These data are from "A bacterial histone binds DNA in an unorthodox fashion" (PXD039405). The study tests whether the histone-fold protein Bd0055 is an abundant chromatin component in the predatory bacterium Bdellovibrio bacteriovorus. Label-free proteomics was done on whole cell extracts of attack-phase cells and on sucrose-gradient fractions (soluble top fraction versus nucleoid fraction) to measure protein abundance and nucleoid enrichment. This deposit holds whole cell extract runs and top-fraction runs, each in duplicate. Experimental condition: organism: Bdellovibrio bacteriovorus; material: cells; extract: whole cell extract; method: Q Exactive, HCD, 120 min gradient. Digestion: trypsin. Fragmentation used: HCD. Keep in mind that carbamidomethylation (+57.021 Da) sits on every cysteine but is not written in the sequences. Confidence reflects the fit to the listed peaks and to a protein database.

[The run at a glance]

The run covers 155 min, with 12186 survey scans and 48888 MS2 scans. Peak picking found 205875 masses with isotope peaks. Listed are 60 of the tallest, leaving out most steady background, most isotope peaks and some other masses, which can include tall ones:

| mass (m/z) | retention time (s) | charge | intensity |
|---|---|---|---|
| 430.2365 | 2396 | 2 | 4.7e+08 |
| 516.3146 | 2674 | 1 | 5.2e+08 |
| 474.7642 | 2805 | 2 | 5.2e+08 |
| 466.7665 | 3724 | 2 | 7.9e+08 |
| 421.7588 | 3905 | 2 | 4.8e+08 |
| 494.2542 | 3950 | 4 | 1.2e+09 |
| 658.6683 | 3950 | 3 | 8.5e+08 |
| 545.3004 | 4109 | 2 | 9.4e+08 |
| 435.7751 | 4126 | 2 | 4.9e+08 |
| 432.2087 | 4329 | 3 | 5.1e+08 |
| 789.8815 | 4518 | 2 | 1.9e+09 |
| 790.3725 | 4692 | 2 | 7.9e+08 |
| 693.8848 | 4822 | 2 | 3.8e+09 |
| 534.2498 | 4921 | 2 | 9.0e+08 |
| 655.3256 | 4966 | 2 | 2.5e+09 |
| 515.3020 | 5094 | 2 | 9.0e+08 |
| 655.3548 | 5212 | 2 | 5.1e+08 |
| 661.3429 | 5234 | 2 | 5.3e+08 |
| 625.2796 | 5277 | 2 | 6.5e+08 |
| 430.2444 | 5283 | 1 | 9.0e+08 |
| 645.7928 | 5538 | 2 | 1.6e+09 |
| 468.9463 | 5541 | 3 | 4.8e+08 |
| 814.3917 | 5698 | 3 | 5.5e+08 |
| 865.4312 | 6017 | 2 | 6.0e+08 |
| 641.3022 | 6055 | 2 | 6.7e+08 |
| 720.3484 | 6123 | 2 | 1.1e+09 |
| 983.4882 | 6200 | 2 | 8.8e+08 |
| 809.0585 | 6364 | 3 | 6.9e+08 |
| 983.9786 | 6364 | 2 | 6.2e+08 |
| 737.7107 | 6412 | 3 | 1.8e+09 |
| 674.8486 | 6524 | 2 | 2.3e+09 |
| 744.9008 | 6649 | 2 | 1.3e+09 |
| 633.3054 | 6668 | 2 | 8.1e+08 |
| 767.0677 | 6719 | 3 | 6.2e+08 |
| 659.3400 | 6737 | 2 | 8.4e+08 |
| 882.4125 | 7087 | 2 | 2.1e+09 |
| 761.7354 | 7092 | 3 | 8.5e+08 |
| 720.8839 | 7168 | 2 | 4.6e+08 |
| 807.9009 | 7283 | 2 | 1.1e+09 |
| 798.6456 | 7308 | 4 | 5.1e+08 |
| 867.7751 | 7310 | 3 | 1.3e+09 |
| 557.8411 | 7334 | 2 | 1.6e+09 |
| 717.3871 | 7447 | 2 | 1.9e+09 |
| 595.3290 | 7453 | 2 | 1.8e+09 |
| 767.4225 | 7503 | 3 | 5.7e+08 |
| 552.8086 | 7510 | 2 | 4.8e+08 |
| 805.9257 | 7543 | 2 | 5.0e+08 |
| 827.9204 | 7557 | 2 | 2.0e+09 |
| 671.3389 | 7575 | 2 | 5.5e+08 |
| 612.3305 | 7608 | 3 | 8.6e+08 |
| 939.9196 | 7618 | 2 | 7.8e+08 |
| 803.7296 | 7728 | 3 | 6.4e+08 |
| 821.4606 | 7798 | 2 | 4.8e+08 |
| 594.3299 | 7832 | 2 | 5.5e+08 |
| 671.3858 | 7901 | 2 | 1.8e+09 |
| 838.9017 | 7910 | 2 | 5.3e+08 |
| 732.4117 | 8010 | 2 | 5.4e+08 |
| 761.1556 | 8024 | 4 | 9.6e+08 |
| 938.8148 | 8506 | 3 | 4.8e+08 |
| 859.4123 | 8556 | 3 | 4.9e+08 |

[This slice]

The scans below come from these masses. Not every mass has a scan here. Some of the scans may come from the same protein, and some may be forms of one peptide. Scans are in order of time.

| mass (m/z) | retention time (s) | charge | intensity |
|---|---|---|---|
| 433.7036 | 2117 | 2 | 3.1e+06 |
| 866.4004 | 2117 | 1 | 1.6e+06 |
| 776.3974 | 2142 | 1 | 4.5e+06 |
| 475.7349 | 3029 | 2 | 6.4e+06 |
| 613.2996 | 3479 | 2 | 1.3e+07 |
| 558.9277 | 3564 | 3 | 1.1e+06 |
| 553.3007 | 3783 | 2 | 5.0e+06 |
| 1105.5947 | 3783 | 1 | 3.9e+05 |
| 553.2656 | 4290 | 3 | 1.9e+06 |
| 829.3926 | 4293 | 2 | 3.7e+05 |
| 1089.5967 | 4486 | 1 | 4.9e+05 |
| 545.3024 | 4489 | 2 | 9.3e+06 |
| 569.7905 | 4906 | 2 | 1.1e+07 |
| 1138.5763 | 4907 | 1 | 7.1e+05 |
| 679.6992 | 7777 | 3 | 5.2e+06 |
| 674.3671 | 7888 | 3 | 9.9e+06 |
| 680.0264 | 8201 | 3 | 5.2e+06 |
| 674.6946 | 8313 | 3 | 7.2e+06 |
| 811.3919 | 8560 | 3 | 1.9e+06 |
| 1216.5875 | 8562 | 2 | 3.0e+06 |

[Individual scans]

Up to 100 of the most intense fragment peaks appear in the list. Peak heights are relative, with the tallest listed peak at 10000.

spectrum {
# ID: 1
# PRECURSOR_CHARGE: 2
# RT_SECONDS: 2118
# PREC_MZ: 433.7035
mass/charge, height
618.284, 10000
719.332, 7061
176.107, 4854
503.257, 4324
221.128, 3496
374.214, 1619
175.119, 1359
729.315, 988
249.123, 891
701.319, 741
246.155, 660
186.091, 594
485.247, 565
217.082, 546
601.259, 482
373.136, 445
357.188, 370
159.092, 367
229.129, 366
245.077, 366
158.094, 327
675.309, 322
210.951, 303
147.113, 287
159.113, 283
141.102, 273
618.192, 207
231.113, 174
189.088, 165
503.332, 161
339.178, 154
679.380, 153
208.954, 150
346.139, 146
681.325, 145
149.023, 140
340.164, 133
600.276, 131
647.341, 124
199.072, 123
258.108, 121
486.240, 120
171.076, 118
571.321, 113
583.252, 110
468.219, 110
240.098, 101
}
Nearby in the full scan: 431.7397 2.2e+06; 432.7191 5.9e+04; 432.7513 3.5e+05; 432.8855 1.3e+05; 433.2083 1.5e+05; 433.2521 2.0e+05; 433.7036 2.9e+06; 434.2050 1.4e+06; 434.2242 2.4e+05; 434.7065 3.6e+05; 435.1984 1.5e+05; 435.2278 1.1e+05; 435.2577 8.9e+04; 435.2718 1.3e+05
Assignments:
y1+ +R	175.12
y2+ +A	246.16
y3+ +Q	374.21
y4+ +E	503.26
y5+ +D	618.28
y6+ +T	719.33
b2+ +FT	249.12
y1-NH3+	158.09
y2-NH3+	229.13
y3-NH3+	357.19
y4-H2O+	485.25
y5-H2O+	600.28
y5-NH3+	601.26
y6-H2O+	701.32
b2-H2O+	231.11
b3-H2O+	346.14
a2+	221.13
int(TD-CO)	189.09
int(TD-H2O)	199.07
int(TD)	217.08
int(EQ-H2O)	240.10
int(DE)	245.08
int(EQ)	258.11
int(DEQ)	373.14
Peptide: FTDEQAR
Probability: 99%
Protein: Xaa-Pro aminopeptidase (pepP, Q6MR92)

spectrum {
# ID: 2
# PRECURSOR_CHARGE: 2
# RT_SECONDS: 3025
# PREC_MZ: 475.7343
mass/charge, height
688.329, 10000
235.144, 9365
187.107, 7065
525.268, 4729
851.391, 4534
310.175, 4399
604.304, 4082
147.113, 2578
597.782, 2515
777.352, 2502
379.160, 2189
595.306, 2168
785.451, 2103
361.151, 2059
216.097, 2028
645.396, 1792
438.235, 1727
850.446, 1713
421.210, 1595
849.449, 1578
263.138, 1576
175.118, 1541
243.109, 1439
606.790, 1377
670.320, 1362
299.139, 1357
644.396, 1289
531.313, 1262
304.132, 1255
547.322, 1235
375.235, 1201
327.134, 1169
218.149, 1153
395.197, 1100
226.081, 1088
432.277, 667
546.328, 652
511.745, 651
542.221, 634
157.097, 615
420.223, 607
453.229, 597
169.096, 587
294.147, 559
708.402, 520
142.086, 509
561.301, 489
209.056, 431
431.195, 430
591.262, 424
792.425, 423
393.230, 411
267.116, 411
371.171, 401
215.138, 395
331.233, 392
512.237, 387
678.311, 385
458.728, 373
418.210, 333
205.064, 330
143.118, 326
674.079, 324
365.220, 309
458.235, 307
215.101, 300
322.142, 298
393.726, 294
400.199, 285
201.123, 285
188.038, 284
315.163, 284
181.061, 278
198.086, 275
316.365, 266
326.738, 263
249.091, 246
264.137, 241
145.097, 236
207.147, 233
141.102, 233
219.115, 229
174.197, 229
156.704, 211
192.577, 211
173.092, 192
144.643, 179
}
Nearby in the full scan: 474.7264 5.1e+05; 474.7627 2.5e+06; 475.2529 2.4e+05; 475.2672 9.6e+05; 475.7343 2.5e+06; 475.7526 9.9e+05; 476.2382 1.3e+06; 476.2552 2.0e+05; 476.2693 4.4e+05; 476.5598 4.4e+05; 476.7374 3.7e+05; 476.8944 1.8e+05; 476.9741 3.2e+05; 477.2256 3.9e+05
Assignments:
y1+ +K	147.11
y2+ +Y	310.18
y3+ +Q	438.24
y4+ +S	525.27
y5+ +Y	688.33
y6+ +Y	851.39
b2+ +VY	263.14
y3-H2O+	420.22
y3-NH3+	421.21
y5-H2O+	670.32
a2+	235.14
int(YSQ-H2O)	361.15
int(YSQ)	379.16
int(YYSQ)	542.22
Peptide: VYYSQYK
Probability: 99%
Protein: Xaa-Pro aminopeptidase (pepP, Q6MR92)
Probably co-isolated: VGM(ox)VNTLAK/2 at m/z 474.76, with b2+ 157.10, y2+ 218.15, b3+ 304.13, y3+ 331.23, y4+ 432.28, y6+ 645.40, y7+ 792.43, y8+ 849.45

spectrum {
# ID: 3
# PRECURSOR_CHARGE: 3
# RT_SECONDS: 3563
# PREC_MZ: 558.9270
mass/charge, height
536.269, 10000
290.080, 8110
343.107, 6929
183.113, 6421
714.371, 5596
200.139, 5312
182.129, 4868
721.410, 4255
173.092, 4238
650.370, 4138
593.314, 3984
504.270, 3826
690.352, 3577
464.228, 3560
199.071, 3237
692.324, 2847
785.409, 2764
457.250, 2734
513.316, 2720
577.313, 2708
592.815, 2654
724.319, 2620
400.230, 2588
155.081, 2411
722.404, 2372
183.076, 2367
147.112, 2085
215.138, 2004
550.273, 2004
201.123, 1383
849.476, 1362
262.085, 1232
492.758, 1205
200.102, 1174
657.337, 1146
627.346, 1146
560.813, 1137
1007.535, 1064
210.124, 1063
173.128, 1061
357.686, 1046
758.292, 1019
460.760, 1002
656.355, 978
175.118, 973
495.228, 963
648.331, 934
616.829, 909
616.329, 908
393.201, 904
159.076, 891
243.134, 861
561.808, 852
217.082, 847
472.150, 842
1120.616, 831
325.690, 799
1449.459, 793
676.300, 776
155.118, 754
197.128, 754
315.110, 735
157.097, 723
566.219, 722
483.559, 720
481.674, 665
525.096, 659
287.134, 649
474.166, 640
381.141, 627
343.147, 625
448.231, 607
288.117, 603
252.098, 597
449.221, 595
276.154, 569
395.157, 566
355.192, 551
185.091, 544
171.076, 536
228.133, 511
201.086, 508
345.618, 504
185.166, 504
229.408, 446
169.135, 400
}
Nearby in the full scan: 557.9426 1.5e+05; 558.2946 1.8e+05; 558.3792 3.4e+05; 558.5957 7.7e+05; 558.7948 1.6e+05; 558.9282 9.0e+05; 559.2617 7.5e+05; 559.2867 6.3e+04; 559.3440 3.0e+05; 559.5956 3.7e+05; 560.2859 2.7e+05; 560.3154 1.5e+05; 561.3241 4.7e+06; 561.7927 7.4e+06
Assignments:
y1+ +R	175.12
y4+ +AAM(ox)	464.23
y5+ +L	577.31
y6+ +H	714.37
y6++	357.69
y7+ +A	785.41
y7++	393.20
y9++ +AQ	492.76
y10++ +S	536.27
y11++ +I	592.82
y12++ +E	657.34
b2+ +EA	201.09
y4-CH4SO+	400.23
y5-CH4SO+	513.32
y6-CH4SO+	650.37
y6-CH4SO++	325.69
y7-CH4SO+	721.41
y9-CH4SO++	460.76
y10-CH4SO+	1007.54
y10-CH4SO++	504.27
y11-CH4SO+	1120.62
y11-CH4SO++	560.81
y12-H2O++	648.33
b2-H2O+	183.08
b3-H2O+	343.11
b4-H2O+	472.15
a2+	173.09
int(SAQ)	287.13
y11++ M+1	593.31
Peptide: EACEISAQAHLAAM(ox)R as its M+1 isotope
Probability: 90%
Protein: Xaa-Pro aminopeptidase (pepP, Q6MR92)

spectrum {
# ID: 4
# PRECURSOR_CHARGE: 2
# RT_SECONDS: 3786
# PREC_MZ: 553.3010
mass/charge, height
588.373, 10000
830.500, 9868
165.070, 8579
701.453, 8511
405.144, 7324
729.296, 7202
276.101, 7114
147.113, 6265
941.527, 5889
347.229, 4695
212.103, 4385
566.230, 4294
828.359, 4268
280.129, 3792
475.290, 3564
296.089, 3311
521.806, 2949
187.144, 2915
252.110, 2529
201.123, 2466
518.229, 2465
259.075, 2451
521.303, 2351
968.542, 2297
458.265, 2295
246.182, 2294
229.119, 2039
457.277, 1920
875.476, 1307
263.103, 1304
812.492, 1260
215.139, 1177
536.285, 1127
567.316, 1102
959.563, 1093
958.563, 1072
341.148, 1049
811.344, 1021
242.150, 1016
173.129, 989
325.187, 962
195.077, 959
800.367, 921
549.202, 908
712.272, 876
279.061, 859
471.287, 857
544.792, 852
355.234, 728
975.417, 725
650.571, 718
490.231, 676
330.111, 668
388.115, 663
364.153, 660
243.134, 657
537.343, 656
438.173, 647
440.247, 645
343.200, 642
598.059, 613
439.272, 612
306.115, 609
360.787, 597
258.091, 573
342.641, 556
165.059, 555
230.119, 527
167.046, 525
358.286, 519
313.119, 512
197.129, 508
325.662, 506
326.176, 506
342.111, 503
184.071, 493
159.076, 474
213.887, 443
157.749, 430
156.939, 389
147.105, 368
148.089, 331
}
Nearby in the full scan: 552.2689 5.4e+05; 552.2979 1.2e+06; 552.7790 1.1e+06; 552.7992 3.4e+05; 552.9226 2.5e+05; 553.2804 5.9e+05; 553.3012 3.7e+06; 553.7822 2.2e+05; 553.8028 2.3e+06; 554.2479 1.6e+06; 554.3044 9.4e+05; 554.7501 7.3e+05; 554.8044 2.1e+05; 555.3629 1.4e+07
Assignments:
y1+ +K	147.11
y2+ +V	246.18
y3+ +T	347.23
y4+ +Q	475.29
y5+ +L	588.37
y6+ +I	701.45
y7+ +E	830.50
y8+ +Q	958.56
b2+ +M(ox)Q	276.10
b3+ +E	405.14
b4+ +I	518.23
y4-H2O+	457.28
y4-NH3+	458.27
y7-H2O+	812.49
y8-NH3+	941.53
b2-CH4SO+	212.10
b2-H2O+	258.09
b2-NH3+	259.08
b3-CH4SO+	341.15
b3-NH3+	388.12
b5-CH4SO+	567.32
a4+	490.23
precursor-CH4SO++	521.30
precursor-NH3++	544.79
int(TV-CO)	173.13
int(TV)	201.12
int(EI-CO)	215.14
int(LQ)	242.15
int(EI)	243.13
int(LQT-H2O)	325.19
int(LQT)	343.20
int(ILQ)	355.23
precursor-CH4SO++ M+1	521.81
y8+ M+1	959.56
Peptide: M(ox)QEILQTVK
Probability: 99%
Protein: Xaa-Pro aminopeptidase (pepP, Q6MR92)

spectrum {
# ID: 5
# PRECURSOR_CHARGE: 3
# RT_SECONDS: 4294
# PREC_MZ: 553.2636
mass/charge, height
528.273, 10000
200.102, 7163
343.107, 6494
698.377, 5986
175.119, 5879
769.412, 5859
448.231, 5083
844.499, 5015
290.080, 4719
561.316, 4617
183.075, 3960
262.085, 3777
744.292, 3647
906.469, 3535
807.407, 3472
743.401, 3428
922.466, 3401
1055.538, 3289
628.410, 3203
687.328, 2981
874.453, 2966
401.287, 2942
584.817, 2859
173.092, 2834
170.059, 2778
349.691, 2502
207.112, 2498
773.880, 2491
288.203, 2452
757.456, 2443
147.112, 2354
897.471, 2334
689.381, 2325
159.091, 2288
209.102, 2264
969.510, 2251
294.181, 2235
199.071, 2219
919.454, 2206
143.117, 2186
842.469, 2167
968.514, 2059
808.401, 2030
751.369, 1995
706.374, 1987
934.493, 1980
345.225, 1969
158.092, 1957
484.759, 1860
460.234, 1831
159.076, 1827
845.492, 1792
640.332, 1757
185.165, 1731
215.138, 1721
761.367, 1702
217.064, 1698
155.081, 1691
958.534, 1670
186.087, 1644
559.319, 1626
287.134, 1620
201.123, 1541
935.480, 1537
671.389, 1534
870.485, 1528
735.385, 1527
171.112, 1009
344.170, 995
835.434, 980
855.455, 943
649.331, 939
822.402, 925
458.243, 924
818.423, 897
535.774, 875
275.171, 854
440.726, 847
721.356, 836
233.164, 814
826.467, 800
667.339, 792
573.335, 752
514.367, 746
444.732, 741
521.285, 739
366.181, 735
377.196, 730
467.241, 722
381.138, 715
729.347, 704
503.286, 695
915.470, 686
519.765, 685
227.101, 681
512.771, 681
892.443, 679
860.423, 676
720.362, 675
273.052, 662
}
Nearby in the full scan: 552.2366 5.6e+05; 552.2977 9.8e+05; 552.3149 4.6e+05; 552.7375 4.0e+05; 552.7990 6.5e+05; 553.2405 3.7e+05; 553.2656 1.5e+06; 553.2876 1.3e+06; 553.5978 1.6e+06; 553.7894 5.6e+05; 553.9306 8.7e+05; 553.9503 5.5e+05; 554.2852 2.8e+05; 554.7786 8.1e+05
Assignments:
y1+ +R	175.12
y3+ +AM	377.20
y4+ +A	448.23
y5+ +L	561.32
y6+ +H	698.38
y6++	349.69
y7+ +A	769.41
y8+ +Q	897.47
y9+ +A	968.51
y9++	484.76
y10+ +S	1055.54
y10++	528.27
y11++ +I	584.82
y12++ +E	649.33
y13++ +C	729.35
y1-NH3+	158.09
y8-NH3++	440.73
y10-NH3++	519.77
y12-H2O++	640.33
b2-H2O+	183.08
b3-H2O+	343.11
a2+	173.09
int(SAQ)	287.13
y9+ M+1	969.51
Peptide: EACEISAQAHLAAMR
Probability: 99%
Protein: Xaa-Pro aminopeptidase (pepP, Q6MR92)

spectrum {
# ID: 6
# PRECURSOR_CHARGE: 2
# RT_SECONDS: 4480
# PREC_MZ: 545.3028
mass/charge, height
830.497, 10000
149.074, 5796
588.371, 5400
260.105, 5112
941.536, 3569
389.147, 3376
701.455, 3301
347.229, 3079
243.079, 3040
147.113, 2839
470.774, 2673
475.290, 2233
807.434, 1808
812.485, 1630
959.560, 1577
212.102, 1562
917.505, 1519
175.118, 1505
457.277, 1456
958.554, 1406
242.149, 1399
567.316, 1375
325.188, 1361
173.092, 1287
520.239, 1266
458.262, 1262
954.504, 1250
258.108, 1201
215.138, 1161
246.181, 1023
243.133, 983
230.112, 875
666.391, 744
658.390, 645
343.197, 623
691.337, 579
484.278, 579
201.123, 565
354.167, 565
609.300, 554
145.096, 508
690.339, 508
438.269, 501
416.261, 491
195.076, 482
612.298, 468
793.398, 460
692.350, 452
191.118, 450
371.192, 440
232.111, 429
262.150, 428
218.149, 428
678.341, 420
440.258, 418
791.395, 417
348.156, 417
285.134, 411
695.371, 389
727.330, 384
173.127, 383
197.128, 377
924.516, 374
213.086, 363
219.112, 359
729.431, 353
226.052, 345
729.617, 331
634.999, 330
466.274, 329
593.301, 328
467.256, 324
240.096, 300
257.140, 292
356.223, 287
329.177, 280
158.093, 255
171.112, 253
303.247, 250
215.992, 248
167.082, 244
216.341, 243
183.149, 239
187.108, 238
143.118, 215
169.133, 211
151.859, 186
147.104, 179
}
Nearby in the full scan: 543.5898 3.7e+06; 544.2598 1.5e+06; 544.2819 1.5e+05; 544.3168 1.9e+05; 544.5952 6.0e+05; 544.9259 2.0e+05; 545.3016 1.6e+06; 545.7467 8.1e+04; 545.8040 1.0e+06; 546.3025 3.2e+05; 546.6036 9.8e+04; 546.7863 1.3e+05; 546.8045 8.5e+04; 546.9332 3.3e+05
Relative to scan 4, the neutral mass is about 16.00 Da lighter. Shared peaks include that scan's y1+, y2+, y3+, y4+, y5+, y6+, y7+ and y8+. Shifted by that mass: that scan's b2+ to 260.11, b3+ to 389.15.
Assignments:
y1+ +K	147.11
y2+ +V	246.18
y3+ +T	347.23
y4+ +Q	475.29
y5+ +L	588.37
y6+ +I	701.46
y7+ +E	830.50
y8+ +Q	958.55
b2+ +MQ	260.11
b3+ +E	389.15
y4-H2O+	457.28
y4-NH3+	458.26
y7-H2O+	812.49
y8-NH3+	941.54
y8-H2O++	470.77
b2-NH3+	243.08
a2+	232.11
int(TV-CO)	173.13
int(TV)	201.12
int(QT-H2O)	212.10
int(EI-CO)	215.14
int(QT)	230.11
int(QE-H2O)	240.10
int(LQ)	242.15
int(EI)	243.13
int(QE)	258.11
int(LQT-H2O)	325.19
int(LQT)	343.20
int(QEI)	371.19
int(QEIL)	484.28
y8+ M+1	959.56
Peptide: MQEILQTVK
Probability: 99%
Protein: Xaa-Pro aminopeptidase (pepP, Q6MR92)

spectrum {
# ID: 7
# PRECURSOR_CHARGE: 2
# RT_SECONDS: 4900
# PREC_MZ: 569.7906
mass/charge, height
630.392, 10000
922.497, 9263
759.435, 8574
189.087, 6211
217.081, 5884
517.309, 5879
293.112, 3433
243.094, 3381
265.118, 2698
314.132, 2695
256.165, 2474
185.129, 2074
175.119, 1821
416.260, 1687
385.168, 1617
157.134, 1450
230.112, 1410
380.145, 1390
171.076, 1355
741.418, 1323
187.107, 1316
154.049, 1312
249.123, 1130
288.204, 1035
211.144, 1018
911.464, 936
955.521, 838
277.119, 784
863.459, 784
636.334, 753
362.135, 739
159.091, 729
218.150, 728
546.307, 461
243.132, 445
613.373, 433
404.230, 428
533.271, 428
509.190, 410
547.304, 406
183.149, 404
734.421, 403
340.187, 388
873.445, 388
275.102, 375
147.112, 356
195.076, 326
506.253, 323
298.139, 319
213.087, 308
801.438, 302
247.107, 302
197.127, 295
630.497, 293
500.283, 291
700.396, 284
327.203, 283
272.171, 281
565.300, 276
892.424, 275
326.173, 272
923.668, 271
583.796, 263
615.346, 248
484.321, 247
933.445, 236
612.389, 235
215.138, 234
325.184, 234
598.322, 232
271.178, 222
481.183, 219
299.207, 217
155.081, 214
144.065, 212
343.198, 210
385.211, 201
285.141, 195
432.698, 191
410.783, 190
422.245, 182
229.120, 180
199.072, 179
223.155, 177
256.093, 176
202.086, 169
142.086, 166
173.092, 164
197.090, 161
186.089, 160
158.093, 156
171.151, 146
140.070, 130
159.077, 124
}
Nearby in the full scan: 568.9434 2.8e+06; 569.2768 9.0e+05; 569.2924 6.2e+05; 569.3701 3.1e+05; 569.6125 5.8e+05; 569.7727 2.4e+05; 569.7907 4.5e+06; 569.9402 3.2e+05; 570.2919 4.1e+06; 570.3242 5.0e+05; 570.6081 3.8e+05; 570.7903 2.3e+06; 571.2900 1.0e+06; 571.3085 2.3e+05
Assignments:
y1+ +R	175.12
y2+ +L	288.20
y3+ +Q	416.26
y4+ +T	517.31
y5+ +L	630.39
y6+ +E	759.44
y7+ +Y	922.50
b2+ +SE	217.08
b3+ +Y	380.15
b4+ +E	509.19
y1-NH3+	158.09
y2-NH3+	271.18
y4-NH3+	500.28
y6-H2O+	741.42
b2-H2O+	199.07
b3-H2O+	362.14
a2+	189.09
int(LT-H2O)	197.13
int(LT)	215.14
int(TQ)	230.11
int(EL)	243.13
int(EY-CO)	265.12
int(EY-H2O)	275.10
int(EY)	293.11
int(LTQ-H2O)	325.18
int(LTQ)	343.20
Peptide: SEYELTQLR
Probability: 99%
Protein: Xaa-Pro aminopeptidase (pepP, Q6MR92)

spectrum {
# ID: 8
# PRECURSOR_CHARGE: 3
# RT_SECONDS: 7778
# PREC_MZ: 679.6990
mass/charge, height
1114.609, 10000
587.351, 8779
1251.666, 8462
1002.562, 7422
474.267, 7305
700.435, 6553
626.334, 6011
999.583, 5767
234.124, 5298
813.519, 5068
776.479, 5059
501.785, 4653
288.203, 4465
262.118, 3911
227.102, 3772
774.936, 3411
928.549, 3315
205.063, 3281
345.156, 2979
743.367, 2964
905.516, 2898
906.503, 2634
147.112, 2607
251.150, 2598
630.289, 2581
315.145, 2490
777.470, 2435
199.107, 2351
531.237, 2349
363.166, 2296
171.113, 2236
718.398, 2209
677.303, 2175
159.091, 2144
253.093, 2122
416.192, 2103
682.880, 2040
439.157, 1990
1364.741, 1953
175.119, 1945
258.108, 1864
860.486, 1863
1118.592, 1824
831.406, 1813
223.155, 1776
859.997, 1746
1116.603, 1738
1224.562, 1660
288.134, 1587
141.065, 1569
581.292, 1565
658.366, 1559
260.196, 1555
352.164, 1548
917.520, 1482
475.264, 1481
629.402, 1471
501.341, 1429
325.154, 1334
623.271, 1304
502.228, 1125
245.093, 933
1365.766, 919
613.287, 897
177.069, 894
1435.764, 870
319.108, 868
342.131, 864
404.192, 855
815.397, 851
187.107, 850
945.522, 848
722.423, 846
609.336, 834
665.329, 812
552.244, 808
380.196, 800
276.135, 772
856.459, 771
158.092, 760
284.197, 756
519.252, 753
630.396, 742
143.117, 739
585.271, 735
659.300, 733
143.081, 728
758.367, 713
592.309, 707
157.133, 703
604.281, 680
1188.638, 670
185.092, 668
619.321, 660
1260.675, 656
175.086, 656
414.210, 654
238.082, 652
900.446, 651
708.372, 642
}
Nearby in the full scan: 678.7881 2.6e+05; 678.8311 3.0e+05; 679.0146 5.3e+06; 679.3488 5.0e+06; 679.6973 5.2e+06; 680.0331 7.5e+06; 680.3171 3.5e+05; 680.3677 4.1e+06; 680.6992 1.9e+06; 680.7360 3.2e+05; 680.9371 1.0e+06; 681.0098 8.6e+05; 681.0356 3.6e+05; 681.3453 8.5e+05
Assignments:
y1+ +R	175.12
y2+ +L	288.20
y4+ +GE	474.27
y5+ +L	587.35
y6+ +L	700.44
y7+ +I	813.52
y8+ +D	928.55
y9+ +A	999.58
y10+ +D	1114.61
y11+ +H	1251.67
y11++	626.33
y12+ +I	1364.74
y12++	682.88
y13++ +A	718.40
y14++ +L	774.94
y16++ +GL	860.00
y18++ +GN	945.52
b2+ +M(ox)G	205.06
b3+ +N	319.11
b12+	1224.56
y1-NH3+	158.09
b2-CH4SO+	141.07
b6-NH3+	585.27
b7-CH4SO+	609.34
b8-CH4SO+	722.42
a2+	177.07
precursor-CH4SO+++	658.37
int(GL-CO)	143.12
int(GL)	171.11
int(IH-CO)	223.16
int(IH)	251.15
int(HD)	253.09
int(GLL)	284.20
int(HDAD)	439.16
Peptide: M(ox)GNGLLAIHDADILLGELR
Probability: 99%
Protein: Xaa-Pro aminopeptidase (pepP, Q6MR92)

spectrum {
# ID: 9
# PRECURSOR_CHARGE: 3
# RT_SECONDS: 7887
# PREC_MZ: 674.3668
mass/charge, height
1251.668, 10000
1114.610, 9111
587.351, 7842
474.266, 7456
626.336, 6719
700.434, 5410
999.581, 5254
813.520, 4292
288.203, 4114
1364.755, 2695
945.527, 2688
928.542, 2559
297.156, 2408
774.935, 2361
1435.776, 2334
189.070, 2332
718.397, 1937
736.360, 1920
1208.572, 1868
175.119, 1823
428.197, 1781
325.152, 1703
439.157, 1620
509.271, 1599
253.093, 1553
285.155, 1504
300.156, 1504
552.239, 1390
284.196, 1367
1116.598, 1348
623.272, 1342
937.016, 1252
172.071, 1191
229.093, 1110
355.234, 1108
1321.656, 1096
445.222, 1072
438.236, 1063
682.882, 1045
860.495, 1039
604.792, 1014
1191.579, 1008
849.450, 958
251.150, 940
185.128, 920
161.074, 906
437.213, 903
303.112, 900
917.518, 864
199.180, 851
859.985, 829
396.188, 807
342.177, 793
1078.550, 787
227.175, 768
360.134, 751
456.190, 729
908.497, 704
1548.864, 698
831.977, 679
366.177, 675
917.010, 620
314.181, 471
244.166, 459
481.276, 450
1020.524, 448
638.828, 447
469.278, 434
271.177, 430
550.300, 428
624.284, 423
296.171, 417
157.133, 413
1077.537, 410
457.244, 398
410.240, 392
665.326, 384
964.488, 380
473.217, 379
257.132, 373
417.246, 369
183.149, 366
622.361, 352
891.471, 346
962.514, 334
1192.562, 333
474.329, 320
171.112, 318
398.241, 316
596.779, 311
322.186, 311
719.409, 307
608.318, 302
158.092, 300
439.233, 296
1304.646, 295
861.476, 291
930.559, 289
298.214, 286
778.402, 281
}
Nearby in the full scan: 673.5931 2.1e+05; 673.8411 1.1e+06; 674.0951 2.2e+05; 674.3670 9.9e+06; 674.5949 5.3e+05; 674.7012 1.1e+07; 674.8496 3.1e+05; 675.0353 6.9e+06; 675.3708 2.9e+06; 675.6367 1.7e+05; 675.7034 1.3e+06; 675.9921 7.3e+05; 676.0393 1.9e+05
Compared with scan 8, the neutral mass is about 16.00 Da lighter. Shared peaks include scan 8's y11+, y11++, y12+, y12++, y13++, y14++, y16++ and y18++. Moved by the same mass: scan 8's b2+ to 189.07, b3+ to 303.11, b12+ to 1208.57.
Assignments:
y1+ +R	175.12
y2+ +L	288.20
y3+ +E	417.25
y4+ +G	474.27
y5+ +L	587.35
y6+ +L	700.43
y7+ +I	813.52
y8+ +D	928.54
y9+ +A	999.58
y10+ +D	1114.61
y11+ +H	1251.67
y11++	626.34
y12+ +I	1364.76
y12++	682.88
y13+ +A	1435.78
y13++	718.40
y14+ +L	1548.86
y14++	774.94
y16++ +GL	859.99
y17++ +N	917.01
y18++ +G	945.53
b2+ +MG	189.07
b3+ +N	303.11
b4+ +G	360.13
b5+ +L	473.22
b12+	1208.57
b12++	604.79
b13+ +I	1321.66
y1-NH3+	158.09
y2-NH3+	271.18
y4-NH3+	457.24
y17-NH3++	908.50
y18-NH3++	937.02
b5-NH3+	456.19
a2+	161.07
a5+	445.22
int(LA-CO)	157.13
int(GL)	171.11
int(GN)	172.07
int(LA)	185.13
int(LL-CO)	199.18
int(LL)	227.18
int(GNG)	229.09
int(IH)	251.15
int(HD)	253.09
int(GLL)	284.20
int(NGL)	285.16
int(LLA)	298.21
int(ADI)	300.16
int(AIH)	322.19
int(GNGL)	342.18
int(GLLA)	355.23
int(IHD)	366.18
int(NGLL)	398.24
int(AIHD)	437.21
int(HDAD)	439.16
y17++ M+1	917.52
Peptide: MGNGLLAIHDADILLGELR
Probability: 99%
Protein: Xaa-Pro aminopeptidase (pepP, Q6MR92)

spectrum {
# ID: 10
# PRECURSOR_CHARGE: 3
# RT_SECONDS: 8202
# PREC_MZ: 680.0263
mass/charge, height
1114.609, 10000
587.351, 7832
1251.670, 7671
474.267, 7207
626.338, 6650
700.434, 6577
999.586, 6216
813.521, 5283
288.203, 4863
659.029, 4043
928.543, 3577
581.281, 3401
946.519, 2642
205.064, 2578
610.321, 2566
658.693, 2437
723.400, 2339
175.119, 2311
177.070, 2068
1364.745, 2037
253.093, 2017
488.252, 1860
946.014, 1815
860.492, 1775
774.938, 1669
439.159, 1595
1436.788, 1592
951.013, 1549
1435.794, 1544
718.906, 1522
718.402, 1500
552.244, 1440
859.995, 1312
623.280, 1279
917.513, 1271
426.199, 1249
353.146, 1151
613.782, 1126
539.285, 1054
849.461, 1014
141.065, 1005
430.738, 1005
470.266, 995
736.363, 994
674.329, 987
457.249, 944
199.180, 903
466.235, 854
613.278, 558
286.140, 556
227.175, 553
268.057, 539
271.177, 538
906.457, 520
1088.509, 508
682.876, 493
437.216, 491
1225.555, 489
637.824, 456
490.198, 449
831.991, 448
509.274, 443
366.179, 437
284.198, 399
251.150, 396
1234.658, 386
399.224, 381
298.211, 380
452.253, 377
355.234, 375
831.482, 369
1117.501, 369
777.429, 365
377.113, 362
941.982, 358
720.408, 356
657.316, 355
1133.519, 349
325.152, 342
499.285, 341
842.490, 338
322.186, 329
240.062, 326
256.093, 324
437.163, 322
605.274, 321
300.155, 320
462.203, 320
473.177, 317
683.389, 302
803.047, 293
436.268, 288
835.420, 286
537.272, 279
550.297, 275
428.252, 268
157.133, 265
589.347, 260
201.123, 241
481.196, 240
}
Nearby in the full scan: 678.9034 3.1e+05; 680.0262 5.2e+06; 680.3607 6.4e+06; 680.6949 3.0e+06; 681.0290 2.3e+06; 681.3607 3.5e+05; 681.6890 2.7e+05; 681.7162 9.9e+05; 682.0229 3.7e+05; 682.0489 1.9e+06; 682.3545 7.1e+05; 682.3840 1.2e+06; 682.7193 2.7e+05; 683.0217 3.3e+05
Against scan 8, the neutral mass is about 0.98 Da heavier. Shared peaks include scan 8's y10+, y11+, y11++, y12+, y12++, y13++, y14++ and y16++. Shifted by that mass, divided by the ion's charge: that scan's b12+ to 1225.56, y18++ to 946.01.
Assignments:
y1+ +R	175.12
y2+ +L	288.20
y4+ +GE	474.27
y5+ +L	587.35
y6+ +L	700.43
y7+ +I	813.52
y8+ +D	928.54
y9+ +A	999.59
y10+ +D	1114.61
y11+ +H	1251.67
y11++	626.34
y12+ +I	1364.75
y12++	682.88
y13+ +A	1435.79
y13++	718.40
y14++ +L	774.94
y15++ +L	831.48
y16++ +G	860.00
y17++ +N(deam)	917.51
y18++ +G	946.01
b2+ +M(ox)G	205.06
b4+ +N(deam)G	377.11
b5+ +L	490.20
b12+	1225.56
b12++	613.28
y2-NH3+	271.18
y11-NH3+	1234.66
b2-CH4SO+	141.07
b3-CH4SO+	256.09
b5-CH4SO+	426.20
b5-NH3+	473.18
b6-CH4SO+	539.29
b7-CH4SO+	610.32
b8-CH4SO+	723.40
b9-H2O+	906.46
a2+	177.07
a5+	462.20
precursor-CH4SO+++	658.69
int(LL-CO)	199.18
int(LL)	227.18
int(IH)	251.15
int(HD)	253.09
int(GLL)	284.20
int(N(deam)GL)	286.14
int(LLA)	298.21
int(ADI)	300.16
int(AIH)	322.19
int(GLLA)	355.23
int(IHD)	366.18
int(N(deam)GLL)	399.22
int(AIHD)	437.22
int(HDAD)	439.16
precursor-CH4SO+++ M+1	659.03
y13++ M+1	718.91
y15++ M+1	831.99
y16++ M+1	860.49
y18++ M+1	946.52
y13+ M+1	1436.79
Peptide: M(ox)GN(deam)GLLAIHDADILLGELR
Probability: 98%
Protein: Xaa-Pro aminopeptidase (pepP, Q6MR92)

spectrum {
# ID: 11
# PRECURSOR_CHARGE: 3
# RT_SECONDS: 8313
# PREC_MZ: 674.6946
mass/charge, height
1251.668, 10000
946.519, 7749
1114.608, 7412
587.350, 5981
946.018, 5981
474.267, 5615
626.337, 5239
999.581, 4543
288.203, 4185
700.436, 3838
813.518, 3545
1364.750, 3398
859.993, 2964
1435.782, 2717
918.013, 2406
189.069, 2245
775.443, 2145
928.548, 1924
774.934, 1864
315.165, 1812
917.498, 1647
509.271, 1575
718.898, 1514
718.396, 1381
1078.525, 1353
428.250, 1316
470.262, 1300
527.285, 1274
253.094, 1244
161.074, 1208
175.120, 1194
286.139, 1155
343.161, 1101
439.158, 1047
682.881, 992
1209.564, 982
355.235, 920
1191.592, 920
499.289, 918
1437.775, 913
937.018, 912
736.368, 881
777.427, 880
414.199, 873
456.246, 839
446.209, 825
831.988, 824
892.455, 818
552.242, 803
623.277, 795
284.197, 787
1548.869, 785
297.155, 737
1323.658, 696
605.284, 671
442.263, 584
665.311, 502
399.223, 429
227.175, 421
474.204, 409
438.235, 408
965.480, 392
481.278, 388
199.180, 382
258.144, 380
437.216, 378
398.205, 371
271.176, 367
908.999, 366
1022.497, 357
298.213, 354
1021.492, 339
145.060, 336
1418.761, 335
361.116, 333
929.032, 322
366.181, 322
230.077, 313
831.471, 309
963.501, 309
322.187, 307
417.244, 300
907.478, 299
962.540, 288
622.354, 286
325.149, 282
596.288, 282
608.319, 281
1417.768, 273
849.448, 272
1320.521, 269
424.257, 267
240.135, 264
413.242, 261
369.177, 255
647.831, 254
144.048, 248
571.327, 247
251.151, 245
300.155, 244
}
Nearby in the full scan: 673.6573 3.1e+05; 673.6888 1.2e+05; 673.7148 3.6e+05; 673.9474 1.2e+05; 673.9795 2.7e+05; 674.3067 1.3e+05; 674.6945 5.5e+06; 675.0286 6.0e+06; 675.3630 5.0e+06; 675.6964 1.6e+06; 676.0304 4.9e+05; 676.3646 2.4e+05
Relative to scan 9, the neutral mass is about 0.98 Da heavier. Recurring here: scan 9's y11++, y12+, y12++, y13+, y13++, y14+, y14++ and y16++. Moved by the same mass, divided by the ion's charge: that scan's b4+ to 361.12, b5+ to 474.20, b12+ to 1209.56, b12++ to 605.28, y17++ to 917.50.
Assignments:
y1+ +R	175.12
y2+ +L	288.20
y3+ +E	417.24
y4+ +G	474.27
y5+ +L	587.35
y6+ +L	700.44
y7+ +I	813.52
y8+ +D	928.55
y9+ +A	999.58
y10+ +D	1114.61
y11+ +H	1251.67
y11++	626.34
y12+ +I	1364.75
y12++	682.88
y13+ +A	1435.78
y13++	718.40
y14+ +L	1548.87
y14++	774.93
y15++ +L	831.47
y16++ +G	859.99
y17++ +N(deam)	917.50
y18++ +G	946.02
b2+ +MG	189.07
b4+ +N(deam)G	361.12
b5+ +L	474.20
b12+	1209.56
b12++	605.28
y2-NH3+	271.18
y13-H2O+	1417.77
y13-NH3+	1418.76
y17-NH3++	909.00
y18-H2O++	937.02
a2+	161.07
a5+	446.21
int(LL-CO)	199.18
int(LL)	227.18
int(GN(deam)G)	230.08
int(IH)	251.15
int(HD)	253.09
int(GLL)	284.20
int(N(deam)GL)	286.14
int(LLA)	298.21
int(ADI)	300.16
int(AIH)	322.19
int(GN(deam)GL)	343.16
int(GLLA)	355.24
int(N(deam)GLL)	399.22
int(ADIL)	413.24
int(AIHD)	437.22
int(HDAD)	439.16
y13++ M+1	718.90
y18++ M+1	946.52
Peptide: MGN(deam)GLLAIHDADILLGELR
Probability: 99%
Protein: Xaa-Pro aminopeptidase (pepP, Q6MR92)

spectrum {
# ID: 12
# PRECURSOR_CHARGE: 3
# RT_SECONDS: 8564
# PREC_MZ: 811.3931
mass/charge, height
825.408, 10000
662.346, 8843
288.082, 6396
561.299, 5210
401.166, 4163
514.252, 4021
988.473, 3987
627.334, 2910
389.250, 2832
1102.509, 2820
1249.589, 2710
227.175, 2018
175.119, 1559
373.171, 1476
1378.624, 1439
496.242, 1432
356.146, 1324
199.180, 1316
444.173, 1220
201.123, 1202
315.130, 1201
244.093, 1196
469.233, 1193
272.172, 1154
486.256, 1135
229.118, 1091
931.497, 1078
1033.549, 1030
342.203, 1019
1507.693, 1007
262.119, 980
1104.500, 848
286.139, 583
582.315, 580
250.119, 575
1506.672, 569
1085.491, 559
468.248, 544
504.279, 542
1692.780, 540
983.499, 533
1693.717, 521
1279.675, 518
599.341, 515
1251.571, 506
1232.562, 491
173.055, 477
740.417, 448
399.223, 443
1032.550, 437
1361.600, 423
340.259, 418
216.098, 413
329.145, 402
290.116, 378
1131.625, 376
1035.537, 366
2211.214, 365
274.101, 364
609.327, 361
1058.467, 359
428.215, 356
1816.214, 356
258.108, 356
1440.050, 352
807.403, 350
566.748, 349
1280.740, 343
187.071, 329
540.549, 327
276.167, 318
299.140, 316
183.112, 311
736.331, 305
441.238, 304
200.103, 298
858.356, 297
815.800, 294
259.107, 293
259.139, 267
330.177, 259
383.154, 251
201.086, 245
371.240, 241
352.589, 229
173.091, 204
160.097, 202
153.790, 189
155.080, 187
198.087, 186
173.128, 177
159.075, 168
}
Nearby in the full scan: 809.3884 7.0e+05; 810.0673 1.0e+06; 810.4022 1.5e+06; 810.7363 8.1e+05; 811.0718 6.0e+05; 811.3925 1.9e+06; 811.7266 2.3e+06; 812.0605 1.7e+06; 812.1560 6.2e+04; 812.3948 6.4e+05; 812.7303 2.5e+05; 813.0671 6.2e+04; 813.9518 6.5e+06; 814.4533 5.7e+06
Assignments:
y1+ +R	175.12
y2+ +T	276.17
y3+ +I	389.25
y4+ +D	504.28
y5+ +G	561.30
y6+ +T	662.35
y7+ +Y	825.41
y8+ +Y	988.47
y9+ +N	1102.51
y10+ +F	1249.59
y11+ +E	1378.62
y13+ +GA	1506.67
b2+ +DG	173.06
b3+ +D	288.08
b4+ +L	401.17
b5+ +L	514.25
b6+ +L	627.33
b7+ +I	740.42
b10+ +DAG	983.50
y2-NH3+	259.14
y3-H2O+	371.24
y7-H2O+	807.40
y9-NH3+	1085.49
y10-NH3+	1232.56
y11-NH3+	1361.60
b4-H2O+	383.15
b5-H2O+	496.24
b6-H2O+	609.33
a4+	373.17
a5+	486.26
a6+	599.34
int(TG)	159.08
int(AE-CO)	173.09
int(DA)	187.07
int(LL-CO)	199.18
int(AGA)	200.10
int(AE)	201.09
int(DL-CO)	201.12
int(LL)	227.18
int(DL)	229.12
int(DAG)	244.09
int(GAE)	258.11
int(FN)	262.12
int(TGD)	274.10
int(GDL)	286.14
int(DAGA)	315.13
int(AGAE)	329.15
int(LLL)	340.26
int(DLL)	342.20
int(GDLL)	399.22
Peptide: DGDLLLIDAGAEFNYYTGDITR
Probability: 99%
Protein: Xaa-Pro aminopeptidase (pepP, Q6MR92)

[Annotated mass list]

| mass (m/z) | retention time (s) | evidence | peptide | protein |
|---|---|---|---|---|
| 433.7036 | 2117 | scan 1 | FTDEQAR | pepP |
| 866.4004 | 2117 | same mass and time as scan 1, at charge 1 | FTDEQAR | pepP |
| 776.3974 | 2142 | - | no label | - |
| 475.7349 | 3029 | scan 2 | VYYSQYK | pepP |
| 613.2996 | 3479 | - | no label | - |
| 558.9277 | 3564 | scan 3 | EACEISAQAHLAAM(ox)R as its M+1 isotope | pepP |
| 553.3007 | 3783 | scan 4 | M(ox)QEILQTVK | pepP |
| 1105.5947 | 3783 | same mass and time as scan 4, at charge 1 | M(ox)QEILQTVK | pepP |
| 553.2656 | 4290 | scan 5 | EACEISAQAHLAAMR | pepP |
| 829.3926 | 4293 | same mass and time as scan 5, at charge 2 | EACEISAQAHLAAMR | pepP |
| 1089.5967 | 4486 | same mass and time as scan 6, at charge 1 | MQEILQTVK | pepP |
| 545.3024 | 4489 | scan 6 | MQEILQTVK | pepP |
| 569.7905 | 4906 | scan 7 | SEYELTQLR | pepP |
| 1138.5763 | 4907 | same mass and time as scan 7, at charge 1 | SEYELTQLR | pepP |
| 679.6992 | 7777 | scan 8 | M(ox)GNGLLAIHDADILLGELR | pepP |
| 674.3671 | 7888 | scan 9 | MGNGLLAIHDADILLGELR | pepP |
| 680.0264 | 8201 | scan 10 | M(ox)GN(deam)GLLAIHDADILLGELR | pepP |
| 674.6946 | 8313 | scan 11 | MGN(deam)GLLAIHDADILLGELR | pepP |
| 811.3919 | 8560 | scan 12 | DGDLLLIDAGAEFNYYTGDITR | pepP |
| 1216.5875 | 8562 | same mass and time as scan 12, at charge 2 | DGDLLLIDAGAEFNYYTGDITR | pepP |

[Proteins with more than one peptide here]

- Scans 1, 2, 3, 4, 5, 6, 7, 8, 9, 10, 11 and 12: 7 peptides of Xaa-Pro aminopeptidase (pepP, Q6MR92). These scans cover residues 128-134, 142-150, 156-174, 178-201, 254-275 and 283-289 of its 440 residues.